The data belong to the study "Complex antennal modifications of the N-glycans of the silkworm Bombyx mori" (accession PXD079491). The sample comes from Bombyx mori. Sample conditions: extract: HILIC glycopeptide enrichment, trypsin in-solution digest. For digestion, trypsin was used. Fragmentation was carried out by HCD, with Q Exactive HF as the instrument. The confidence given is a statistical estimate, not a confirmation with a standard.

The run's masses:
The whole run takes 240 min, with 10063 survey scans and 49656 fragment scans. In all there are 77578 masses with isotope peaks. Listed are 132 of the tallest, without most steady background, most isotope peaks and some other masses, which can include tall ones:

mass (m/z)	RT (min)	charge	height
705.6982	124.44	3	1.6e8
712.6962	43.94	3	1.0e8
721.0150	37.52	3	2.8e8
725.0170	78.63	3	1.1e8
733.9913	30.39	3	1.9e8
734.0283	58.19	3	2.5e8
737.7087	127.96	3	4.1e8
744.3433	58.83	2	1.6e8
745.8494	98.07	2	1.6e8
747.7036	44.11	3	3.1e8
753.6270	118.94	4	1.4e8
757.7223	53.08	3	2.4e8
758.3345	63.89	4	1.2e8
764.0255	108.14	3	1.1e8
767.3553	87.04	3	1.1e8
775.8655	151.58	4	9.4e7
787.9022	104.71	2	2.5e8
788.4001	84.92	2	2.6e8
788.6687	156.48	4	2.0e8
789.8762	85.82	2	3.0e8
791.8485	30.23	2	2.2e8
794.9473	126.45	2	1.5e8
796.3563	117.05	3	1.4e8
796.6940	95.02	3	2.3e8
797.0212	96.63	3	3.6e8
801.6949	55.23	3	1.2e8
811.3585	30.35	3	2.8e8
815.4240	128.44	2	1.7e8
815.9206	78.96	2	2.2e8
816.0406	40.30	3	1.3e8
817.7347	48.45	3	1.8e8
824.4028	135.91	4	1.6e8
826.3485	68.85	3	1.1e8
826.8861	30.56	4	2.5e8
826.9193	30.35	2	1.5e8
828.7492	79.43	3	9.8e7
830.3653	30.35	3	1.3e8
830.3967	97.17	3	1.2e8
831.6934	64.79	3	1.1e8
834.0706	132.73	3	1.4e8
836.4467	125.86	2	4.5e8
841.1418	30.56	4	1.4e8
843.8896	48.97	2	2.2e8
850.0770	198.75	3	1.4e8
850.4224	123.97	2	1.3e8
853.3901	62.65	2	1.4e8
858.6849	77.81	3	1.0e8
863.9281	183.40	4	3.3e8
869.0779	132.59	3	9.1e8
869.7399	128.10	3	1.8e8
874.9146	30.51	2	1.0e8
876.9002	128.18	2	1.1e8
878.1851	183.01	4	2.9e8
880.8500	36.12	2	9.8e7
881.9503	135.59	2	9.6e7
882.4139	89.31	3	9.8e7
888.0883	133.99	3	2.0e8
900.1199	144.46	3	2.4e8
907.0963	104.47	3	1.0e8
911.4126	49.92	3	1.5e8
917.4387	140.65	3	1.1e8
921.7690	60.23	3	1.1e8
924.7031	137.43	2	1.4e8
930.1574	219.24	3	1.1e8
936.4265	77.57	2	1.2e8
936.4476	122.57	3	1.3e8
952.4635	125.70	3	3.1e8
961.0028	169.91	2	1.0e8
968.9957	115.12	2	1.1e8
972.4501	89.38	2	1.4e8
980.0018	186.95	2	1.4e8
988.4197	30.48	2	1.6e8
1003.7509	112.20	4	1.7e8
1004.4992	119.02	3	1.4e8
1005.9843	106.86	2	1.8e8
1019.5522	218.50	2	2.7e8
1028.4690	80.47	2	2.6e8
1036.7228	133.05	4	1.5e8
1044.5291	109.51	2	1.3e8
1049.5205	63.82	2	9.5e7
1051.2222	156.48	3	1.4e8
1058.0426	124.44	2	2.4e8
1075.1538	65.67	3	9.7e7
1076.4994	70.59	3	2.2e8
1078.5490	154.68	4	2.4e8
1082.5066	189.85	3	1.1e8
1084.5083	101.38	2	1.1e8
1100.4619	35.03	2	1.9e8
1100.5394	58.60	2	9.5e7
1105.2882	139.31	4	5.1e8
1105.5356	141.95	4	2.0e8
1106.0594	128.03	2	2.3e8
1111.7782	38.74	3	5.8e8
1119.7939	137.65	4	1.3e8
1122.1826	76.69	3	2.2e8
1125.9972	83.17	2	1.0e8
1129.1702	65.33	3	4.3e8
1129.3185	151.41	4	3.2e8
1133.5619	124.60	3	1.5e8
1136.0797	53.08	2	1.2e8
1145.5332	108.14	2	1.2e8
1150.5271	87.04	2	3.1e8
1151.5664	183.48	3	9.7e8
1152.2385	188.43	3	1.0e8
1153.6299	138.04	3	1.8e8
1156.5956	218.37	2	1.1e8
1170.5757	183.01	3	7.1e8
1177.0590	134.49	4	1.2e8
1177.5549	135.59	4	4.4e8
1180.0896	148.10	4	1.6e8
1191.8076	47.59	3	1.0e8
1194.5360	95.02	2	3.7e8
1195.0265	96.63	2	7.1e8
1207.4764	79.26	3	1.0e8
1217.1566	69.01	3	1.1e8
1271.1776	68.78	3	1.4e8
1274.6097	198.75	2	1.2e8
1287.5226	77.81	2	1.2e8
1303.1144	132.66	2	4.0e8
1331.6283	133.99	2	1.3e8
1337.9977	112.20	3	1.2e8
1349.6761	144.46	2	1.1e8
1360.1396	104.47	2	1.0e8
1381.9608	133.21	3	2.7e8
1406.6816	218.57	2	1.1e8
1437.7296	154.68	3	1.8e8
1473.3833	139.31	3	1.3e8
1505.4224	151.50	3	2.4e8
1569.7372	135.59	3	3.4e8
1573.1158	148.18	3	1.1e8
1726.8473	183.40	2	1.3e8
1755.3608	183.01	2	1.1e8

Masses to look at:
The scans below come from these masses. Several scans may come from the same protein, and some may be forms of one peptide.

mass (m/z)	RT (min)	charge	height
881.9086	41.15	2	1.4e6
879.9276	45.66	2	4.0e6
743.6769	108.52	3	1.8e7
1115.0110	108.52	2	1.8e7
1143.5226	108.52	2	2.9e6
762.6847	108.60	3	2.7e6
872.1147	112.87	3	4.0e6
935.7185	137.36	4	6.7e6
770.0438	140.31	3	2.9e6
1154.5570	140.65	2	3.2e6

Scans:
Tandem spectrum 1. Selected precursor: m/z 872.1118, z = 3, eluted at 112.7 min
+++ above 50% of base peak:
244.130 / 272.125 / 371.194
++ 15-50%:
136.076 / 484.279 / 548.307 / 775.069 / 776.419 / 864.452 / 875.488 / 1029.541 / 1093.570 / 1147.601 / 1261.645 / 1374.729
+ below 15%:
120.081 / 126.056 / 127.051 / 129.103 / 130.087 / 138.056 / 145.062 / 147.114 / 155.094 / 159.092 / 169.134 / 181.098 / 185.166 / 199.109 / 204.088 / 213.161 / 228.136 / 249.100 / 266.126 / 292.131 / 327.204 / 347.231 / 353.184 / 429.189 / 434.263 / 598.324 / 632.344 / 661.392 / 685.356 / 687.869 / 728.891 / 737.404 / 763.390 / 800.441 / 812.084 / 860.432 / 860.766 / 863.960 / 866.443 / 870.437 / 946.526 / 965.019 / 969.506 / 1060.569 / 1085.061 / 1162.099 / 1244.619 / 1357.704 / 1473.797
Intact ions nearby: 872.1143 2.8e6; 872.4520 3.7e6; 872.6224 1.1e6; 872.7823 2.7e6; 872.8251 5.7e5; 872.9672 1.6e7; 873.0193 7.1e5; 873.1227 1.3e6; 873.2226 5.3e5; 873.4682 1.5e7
Possible peptides:
1. YQHQESIEEQTSQRPQFIRPL - 0.90
Marked peaks:
mz,ion
120.08,immonium F
136.08,immonium Y
292.13,b2
429.19,b3
775.07,y19^3
800.44,y13^2
866.44,p-17^3
965.02,y16^2
1029.54,y17^2
1085.06,y18-17^2
1093.57,y18^2
1162.10,y19^2

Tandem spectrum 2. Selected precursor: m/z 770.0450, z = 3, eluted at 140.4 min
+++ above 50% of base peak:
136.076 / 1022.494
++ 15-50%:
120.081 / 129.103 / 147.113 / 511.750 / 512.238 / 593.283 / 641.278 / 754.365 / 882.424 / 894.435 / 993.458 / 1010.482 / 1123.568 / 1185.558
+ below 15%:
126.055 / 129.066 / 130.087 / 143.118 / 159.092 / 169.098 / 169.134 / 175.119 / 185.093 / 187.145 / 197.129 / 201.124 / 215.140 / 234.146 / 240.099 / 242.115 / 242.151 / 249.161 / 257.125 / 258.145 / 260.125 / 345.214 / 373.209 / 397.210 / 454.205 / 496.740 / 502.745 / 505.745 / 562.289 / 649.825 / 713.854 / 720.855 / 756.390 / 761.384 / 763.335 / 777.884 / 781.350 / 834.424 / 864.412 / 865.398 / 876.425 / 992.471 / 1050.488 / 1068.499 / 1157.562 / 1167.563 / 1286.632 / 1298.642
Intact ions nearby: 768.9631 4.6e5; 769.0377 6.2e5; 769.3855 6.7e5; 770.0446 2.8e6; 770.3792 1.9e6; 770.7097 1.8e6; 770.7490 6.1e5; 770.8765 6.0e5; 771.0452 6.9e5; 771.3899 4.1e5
Possible peptides:
1. TSQHPETLQYIQQLEDYSK - 0.99
Marked peaks:
mz,ion
129.10,y1-18
130.09,y1-17
136.08,immonium Y
147.11,y1
187.15,int(TL-28)
197.13,int(TL-18)
215.14,int(TL)
234.15,y2
242.15,int(LQ)
257.13,int(QQ)
397.21,y3
454.21,b4
496.74,y8-18^2
502.75,b9-18^2
505.75,y8^2
511.75,b9^2
512.24,y4
562.29,y9^2
593.28,b10^2
641.28,y5
649.83,b11^2
713.85,b12^2
754.37,y6
763.34,b7-18
777.88,b13^2
781.35,b7
834.42,b14^2
864.41,y7-18
865.40,y7-17
876.43,b8-18
882.42,y7
894.44,b8
992.47,y8-18
993.46,y8-17
1010.48,y8
1022.49,b9
1123.57,y9
1157.56,a10
1185.56,b10
1286.63,y10
1298.64,b11

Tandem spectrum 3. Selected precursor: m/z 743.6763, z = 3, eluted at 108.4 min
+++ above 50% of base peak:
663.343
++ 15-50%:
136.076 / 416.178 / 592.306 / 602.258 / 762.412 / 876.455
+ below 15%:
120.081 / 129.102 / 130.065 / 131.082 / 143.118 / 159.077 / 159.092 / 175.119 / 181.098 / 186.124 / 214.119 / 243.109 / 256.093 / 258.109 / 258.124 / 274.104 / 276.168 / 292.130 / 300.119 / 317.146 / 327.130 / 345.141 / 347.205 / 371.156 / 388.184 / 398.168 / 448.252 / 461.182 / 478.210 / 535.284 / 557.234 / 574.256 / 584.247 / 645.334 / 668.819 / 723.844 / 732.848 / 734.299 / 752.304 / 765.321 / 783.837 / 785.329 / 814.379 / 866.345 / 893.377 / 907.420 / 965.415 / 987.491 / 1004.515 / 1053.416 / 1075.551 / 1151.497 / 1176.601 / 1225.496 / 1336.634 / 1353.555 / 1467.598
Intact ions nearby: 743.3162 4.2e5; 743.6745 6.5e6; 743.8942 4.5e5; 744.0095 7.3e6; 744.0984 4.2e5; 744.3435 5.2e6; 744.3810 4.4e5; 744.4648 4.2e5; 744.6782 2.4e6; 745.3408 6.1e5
Possible peptides:
1. ASDAAWYQC[+57.0215]TAQNVAGSTATR - 0.99
Marked peaks:
mz,ion
131.08,a2
136.08,immonium Y
159.08,b2
159.09,immonium W
175.12,y1
186.12,int(NV-28)
214.12,int(NV)
243.11,int(QN)
256.09,b3-18
258.11,int(DAA)
258.12,int(AW)
274.10,b3
276.17,y2
292.13,int(YQ)
317.15,a4
327.13,b4-18
345.14,b4
347.21,y3
388.18,a5
398.17,b5-18
416.18,b5
448.25,y4
461.18,int(QC[+57.0215]TA)
478.21,int(WYQ)
535.28,y5
584.25,b6-18
592.31,y6
602.26,b6
645.33,y7-18
663.34,y7
668.82,y13^2
723.84,y14-18^2
732.85,y14^2
762.41,y8
765.32,b7
814.38,y15^2
876.46,y9
893.38,b8
907.42,y16^2
987.49,y10-17
1004.52,y10
1053.42,b9
1075.55,y11
1176.60,y12
1225.50,b11
1336.63,y13
1353.56,b12
1467.60,b13

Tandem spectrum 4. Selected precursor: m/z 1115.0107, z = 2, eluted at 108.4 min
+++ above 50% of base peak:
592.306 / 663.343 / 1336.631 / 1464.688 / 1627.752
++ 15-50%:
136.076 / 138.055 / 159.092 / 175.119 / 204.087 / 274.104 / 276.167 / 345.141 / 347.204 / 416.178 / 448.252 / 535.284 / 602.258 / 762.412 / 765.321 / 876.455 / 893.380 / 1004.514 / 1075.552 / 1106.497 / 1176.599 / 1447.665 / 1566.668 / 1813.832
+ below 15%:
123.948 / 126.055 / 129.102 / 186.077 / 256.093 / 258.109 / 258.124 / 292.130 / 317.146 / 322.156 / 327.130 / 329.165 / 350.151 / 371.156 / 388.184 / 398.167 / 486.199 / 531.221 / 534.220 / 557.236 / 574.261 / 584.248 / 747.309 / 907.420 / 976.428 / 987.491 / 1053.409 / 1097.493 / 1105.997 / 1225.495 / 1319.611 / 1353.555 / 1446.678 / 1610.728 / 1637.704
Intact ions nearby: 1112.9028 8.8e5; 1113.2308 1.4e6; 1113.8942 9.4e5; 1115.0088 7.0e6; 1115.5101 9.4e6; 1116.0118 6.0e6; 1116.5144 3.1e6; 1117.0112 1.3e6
The same neutral mass as scan 3, in a different charge state and at about the same time. The peaks in common include scan 3's y7, y8, y9, y10, y11, y12, y13 and y16^2.
Possible peptides:
1. ASDAAWYQC[+57.0215]TAQNVAGSTATR - 0.99
Marked peaks:
mz,ion
136.08,immonium Y
159.09,immonium W
175.12,y1
256.09,b3-18
258.11,int(DAA)
258.12,int(AW)
274.10,b3
276.17,y2
292.13,int(YQ)
317.15,a4
322.16,int(WY-28)
327.13,b4-18
345.14,b4
347.20,y3
350.15,int(WY)
388.18,a5
398.17,b5-18
416.18,b5
448.25,y4
535.28,y5
574.26,a6
584.25,b6-18
592.31,y6
602.26,b6
663.34,y7
747.31,b7-18
762.41,y8
765.32,b7
876.46,y9
893.38,b8
907.42,y16^2
987.49,y10-17
1004.51,y10
1053.41,b9
1075.55,y11
1106.00,p-18^2
1106.50,p-17^2
1176.60,y12
1225.50,b11
1319.61,y13-17
1336.63,y13
1353.56,b12
1446.68,y14-18
1447.67,y14-17
1464.69,y14
1566.67,b14
1610.73,y15-17
1627.75,y15
1637.70,b15
1813.83,y16

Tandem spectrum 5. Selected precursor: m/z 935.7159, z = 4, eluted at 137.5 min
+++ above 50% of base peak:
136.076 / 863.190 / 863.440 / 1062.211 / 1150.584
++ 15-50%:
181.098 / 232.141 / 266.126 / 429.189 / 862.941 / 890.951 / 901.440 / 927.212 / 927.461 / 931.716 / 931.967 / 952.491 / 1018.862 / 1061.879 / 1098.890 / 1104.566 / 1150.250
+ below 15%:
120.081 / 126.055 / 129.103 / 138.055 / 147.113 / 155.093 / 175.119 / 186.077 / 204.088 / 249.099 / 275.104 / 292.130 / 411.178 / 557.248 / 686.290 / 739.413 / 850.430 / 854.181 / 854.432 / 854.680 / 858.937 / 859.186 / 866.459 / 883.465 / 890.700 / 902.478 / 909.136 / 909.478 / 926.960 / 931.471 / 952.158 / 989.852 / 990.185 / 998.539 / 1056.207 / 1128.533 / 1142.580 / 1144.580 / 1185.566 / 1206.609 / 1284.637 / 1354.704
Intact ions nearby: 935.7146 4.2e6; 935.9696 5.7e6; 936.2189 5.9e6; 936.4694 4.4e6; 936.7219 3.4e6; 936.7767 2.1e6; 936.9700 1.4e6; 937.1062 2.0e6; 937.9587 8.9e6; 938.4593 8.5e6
Relative to scan 1, this peptide measures about 1125.52 Da heavier. Recurring here: scan 1's b2 and b3. Moved by the same mass, divided by the ion's charge: scan 1's y19^3 to 1150.25 (y29^3 here).
Possible peptides:
1. YQHQESIEEQTSQRPQFIRPLQDLGELQEGR - 0.90
Marked peaks:
mz,ion
120.08,immonium F
136.08,immonium Y
175.12,y1
181.10,y3^2
232.14,y2
275.10,b2-17
292.13,b2
411.18,b3-18
429.19,b3
557.25,b4
686.29,b5
862.94,y29^4
863.19,y29^4+i
863.44,y29^4+2i
883.47,y8-18
909.14,y23^3
909.48,y23^3+i
931.47,p-17^4
931.72,p-17^4+i
931.97,p-17^4+2i
952.16,y24^3
952.49,y24^3+i
989.85,y25^3
990.19,y25^3+i
998.54,y17^2
1018.86,y26^3
1061.88,y27^3
1062.21,y27^3+i
1104.57,y28^3
1150.25,y29^3
1150.58,y29^3+i
1354.70,y12

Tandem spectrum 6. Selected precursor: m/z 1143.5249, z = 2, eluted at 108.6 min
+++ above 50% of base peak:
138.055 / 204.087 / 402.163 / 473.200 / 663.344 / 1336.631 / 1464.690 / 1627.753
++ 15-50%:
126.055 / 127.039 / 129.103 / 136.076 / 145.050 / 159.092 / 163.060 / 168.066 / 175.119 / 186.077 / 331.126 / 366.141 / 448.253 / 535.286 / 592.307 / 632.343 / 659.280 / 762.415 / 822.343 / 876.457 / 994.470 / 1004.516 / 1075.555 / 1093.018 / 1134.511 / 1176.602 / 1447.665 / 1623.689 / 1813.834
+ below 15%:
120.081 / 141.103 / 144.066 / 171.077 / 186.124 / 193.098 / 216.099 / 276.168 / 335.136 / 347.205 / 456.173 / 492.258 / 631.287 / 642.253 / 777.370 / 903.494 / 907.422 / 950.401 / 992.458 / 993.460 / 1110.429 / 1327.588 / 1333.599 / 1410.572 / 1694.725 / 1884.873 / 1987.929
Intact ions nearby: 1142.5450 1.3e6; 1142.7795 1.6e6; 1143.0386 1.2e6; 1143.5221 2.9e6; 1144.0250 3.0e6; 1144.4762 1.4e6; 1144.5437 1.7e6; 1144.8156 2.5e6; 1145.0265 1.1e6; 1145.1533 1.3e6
Relative to scan 3, this peptide measures about 57.03 Da heavier. The peaks in common include that scan's y7, y8, y9, y10, y11, y12, y13 and y16^2. Moved by the same mass: scan 3's b2 to 216.10, b3 to 331.13, b4 to 402.16, b5 to 473.20, b6 to 659.28.
Possible peptides:
1. [+57.0215]-ASDAAWYQC[+57.0215]TAQNVAGSTATR - 0.55
Marked peaks:
mz,ion
136.08,immonium Y
159.09,immonium W
175.12,y1
216.10,b2
276.17,y2
331.13,b3
347.21,y3
402.16,b4
448.25,y4
473.20,b5
535.29,y5
592.31,y6
631.29,a6
659.28,b6
663.34,y7
762.42,y8
822.34,b7
876.46,y9
907.42,y16^2
950.40,b8
1004.52,y10
1075.56,y11
1110.43,b9
1134.51,p-18^2
1176.60,y12
1336.63,y13
1410.57,b12
1447.67,y14-17
1464.69,y14
1623.69,b14
1627.75,y15
1694.73,b15
1813.83,y16
1884.87,y17

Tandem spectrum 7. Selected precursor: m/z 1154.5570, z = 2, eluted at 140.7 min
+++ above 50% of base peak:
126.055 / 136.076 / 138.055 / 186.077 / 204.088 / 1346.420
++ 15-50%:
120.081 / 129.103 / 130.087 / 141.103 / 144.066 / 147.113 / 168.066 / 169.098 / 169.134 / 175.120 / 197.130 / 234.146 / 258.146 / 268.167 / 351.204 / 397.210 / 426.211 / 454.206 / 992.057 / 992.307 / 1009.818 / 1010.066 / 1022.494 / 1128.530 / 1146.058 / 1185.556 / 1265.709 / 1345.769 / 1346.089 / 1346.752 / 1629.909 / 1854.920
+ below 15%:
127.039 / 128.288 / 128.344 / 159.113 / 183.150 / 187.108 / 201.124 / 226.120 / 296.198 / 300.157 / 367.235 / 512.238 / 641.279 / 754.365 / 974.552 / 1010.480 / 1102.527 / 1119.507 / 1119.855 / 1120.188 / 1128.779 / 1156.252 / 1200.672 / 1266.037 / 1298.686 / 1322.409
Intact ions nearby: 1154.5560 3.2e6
Same neutral mass as scan 2, in a different charge state and at about the same time. The peaks in common include that scan's b10, y1, y2, y3, y4, y5, y6 and y8.
Possible peptides:
1. TSQHPETLQYIQQLEDYSK - 0.99
Marked peaks:
mz,ion
129.10,y1-18
130.09,y1-17
136.08,immonium Y
147.11,y1
234.15,y2
397.21,y3
426.21,a4
454.21,b4
512.24,y4
641.28,y5
754.37,y6
1010.48,y8
1022.49,b9
1146.06,p-17^2
1185.56,b10
1854.92,y15

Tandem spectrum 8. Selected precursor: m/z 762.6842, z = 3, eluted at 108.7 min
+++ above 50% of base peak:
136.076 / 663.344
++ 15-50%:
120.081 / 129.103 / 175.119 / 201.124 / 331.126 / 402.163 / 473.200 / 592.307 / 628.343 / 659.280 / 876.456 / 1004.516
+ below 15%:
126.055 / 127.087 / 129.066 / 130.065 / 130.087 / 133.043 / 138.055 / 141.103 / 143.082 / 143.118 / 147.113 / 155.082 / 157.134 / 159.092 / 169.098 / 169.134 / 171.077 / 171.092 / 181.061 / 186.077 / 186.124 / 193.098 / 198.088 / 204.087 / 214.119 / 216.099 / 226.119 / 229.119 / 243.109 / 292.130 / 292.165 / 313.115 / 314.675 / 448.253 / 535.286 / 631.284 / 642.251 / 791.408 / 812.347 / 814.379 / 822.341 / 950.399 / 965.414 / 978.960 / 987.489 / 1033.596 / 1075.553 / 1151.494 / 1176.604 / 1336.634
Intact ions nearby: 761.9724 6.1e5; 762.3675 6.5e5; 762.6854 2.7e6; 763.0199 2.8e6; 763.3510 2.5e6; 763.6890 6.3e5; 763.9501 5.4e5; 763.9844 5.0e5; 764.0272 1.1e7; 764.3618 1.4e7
Relative to scan 3, this peptide measures about 57.02 Da heavier. The peaks in common include scan 3's y6, y7, y9, y10, y11, y12, y13 and y15^2. Shifted by that mass: that scan's b2 to 216.10, b3 to 331.13, b4 to 402.16, b5 to 473.20, b6 to 659.28.
Possible peptides:
1. [+57.0215]-ASDAAWYQC[+57.0215]TAQNVAGSTATR - 0.85
Marked peaks:
mz,ion
129.07,b1
133.04,immonium C(cam)
136.08,immonium Y
143.08,int(AA)
159.09,immonium W
175.12,y1
186.12,int(NV-28)
198.09,b2-18
214.12,int(NV)
216.10,b2
243.11,int(QN)
292.13,int(YQ)
313.12,b3-18
331.13,b3
402.16,b4
448.25,y4
473.20,b5
535.29,y5
592.31,y6
631.28,a6
659.28,b6
663.34,y7
814.38,y15^2
822.34,b7
876.46,y9
950.40,b8
987.49,y10-17
1004.52,y10
1075.55,y11
1176.60,y12
1336.63,y13

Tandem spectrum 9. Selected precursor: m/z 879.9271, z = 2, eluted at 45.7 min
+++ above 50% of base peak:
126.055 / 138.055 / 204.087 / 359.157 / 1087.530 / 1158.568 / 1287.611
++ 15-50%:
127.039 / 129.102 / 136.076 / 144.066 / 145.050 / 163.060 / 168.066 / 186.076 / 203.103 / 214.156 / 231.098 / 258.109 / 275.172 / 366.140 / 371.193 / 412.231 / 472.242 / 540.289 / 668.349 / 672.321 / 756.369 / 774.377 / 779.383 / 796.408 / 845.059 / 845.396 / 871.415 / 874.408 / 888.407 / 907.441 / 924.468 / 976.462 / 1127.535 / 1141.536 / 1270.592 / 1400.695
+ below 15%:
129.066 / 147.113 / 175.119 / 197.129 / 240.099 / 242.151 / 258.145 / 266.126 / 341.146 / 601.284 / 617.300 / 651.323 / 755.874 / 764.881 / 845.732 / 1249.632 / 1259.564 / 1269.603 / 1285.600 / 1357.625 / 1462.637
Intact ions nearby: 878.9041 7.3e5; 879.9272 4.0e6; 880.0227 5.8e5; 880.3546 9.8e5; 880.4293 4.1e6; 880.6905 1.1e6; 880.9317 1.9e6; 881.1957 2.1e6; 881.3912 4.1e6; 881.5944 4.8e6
Possible peptides:
1. TEQLEAYQQQQHQK - 0.99
Marked peaks:
mz,ion
129.10,y1-18
136.08,immonium Y
147.11,y1
203.10,a2
214.16,int(QL-28)
231.10,b2
240.10,int(EQ-18)
242.15,int(QL)
258.11,int(EQ)
258.15,y2-17
266.13,int(QH)
275.17,y2
341.15,b3-18
359.16,b3
371.19,int(EQL)
412.23,y3
472.24,b4
540.29,y4
601.28,b5
651.32,y5-17
668.35,y5
672.32,b6
755.87,y12-18^2
756.37,y12-17^2
764.88,y12^2
779.38,y6-17
796.41,y6
871.42,p-17^2
907.44,y7-17
924.47,y7
1087.53,y8
1141.54,y9-17
1158.57,y9
1269.60,y10-18
1270.59,y10-17
1287.61,y10
1400.70,y11

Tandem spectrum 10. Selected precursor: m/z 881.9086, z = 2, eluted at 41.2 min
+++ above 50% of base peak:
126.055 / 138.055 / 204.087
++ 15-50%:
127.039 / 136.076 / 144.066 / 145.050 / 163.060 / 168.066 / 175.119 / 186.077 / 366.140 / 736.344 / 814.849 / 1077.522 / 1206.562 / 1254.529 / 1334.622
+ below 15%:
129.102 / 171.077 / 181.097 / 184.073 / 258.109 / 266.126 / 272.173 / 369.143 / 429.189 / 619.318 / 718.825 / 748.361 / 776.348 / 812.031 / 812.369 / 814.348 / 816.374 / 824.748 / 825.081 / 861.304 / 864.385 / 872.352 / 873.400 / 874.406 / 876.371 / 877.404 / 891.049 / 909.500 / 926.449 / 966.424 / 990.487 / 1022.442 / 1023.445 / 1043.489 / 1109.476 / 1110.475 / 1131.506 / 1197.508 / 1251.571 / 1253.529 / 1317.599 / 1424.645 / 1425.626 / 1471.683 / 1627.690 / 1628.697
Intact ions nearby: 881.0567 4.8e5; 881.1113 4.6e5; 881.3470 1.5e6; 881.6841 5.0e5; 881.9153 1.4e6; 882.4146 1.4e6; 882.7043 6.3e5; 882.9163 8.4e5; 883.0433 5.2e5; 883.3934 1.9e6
Possible peptides:
1. YQHQESIEEQTSQR - 0.99
Marked peaks:
mz,ion
136.08,immonium Y
175.12,y1
429.19,b3
619.32,y5
736.34,y12^2
748.36,y6
873.40,p-17^2
877.40,y7
990.49,y8
1077.52,y9
1206.56,y10
1317.60,y11-17
1334.62,y11
1471.68,y12

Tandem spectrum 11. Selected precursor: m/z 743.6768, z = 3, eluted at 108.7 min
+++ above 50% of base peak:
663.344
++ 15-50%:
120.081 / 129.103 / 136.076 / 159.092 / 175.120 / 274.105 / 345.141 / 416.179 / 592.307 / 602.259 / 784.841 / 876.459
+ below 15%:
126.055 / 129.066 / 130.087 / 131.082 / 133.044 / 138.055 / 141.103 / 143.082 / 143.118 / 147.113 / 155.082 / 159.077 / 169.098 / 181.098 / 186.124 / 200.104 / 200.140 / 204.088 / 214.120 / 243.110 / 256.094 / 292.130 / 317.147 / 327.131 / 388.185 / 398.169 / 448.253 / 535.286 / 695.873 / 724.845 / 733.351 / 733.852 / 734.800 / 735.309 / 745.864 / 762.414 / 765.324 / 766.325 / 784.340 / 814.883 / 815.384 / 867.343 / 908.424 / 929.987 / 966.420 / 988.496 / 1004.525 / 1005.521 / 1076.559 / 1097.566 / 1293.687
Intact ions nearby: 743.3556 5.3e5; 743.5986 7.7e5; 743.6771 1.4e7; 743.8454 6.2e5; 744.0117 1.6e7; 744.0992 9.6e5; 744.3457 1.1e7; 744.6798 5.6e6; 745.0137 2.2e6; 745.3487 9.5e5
The same precursor as scan 3 and at about the same time. Recurring here: that scan's y1, y4, y5, y6, y7, y8, y9 and y10.
Possible peptides:
1. ASDAAWYQC[+57.0215]TAQNVAGSTATR - 0.99
Marked peaks:
mz,ion
129.07,int(AG)
131.08,a2
133.04,immonium C(cam)
136.08,immonium Y
143.08,int(AA)
159.08,b2
159.09,immonium W
175.12,y1
186.12,int(NV-28)
200.10,int(AQ)
214.12,int(NV)
243.11,int(QN)
256.09,b3-18
274.11,b3
292.13,int(YQ)
317.15,a4
327.13,b4-18
345.14,b4
388.19,a5
398.17,b5-18
416.18,b5
448.25,y4
535.29,y5
592.31,y6
602.26,b6
663.34,y7
762.41,y8
765.32,b7
876.46,y9
1004.53,y10

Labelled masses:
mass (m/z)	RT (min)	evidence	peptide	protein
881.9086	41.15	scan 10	YQHQESIEEQTSQR	Bmkettin
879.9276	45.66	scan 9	TEQLEAYQQQQHQK	Bmkettin
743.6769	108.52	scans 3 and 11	ASDAAWYQC[+57.0215]TAQNVAGSTATR	Bmkettin
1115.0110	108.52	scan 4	ASDAAWYQC[+57.0215]TAQNVAGSTATR	Bmkettin
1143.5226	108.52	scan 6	[+57.0215]-ASDAAWYQC[+57.0215]TAQNVAGSTATR (uncertain)	Bmkettin, if the peptide is right
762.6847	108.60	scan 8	[+57.0215]-ASDAAWYQC[+57.0215]TAQNVAGSTATR	Bmkettin
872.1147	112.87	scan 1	YQHQESIEEQTSQRPQFIRPL	Bmkettin
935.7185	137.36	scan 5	YQHQESIEEQTSQRPQFIRPLQDLGELQEGR	Bmkettin
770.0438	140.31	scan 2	TSQHPETLQYIQQLEDYSK	Bmkettin
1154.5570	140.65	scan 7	TSQHPETLQYIQQLEDYSK	Bmkettin

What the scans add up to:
- Scans 1, 2, 3, 4, 5, 7, 8, 9, 10 and 11: 6 peptides of KETTIN (Bmkettin, Q8T103). These scans cover residues 555-575, 737-786 and 884-897 of its 4816 residues. Scan 6 may belong here too.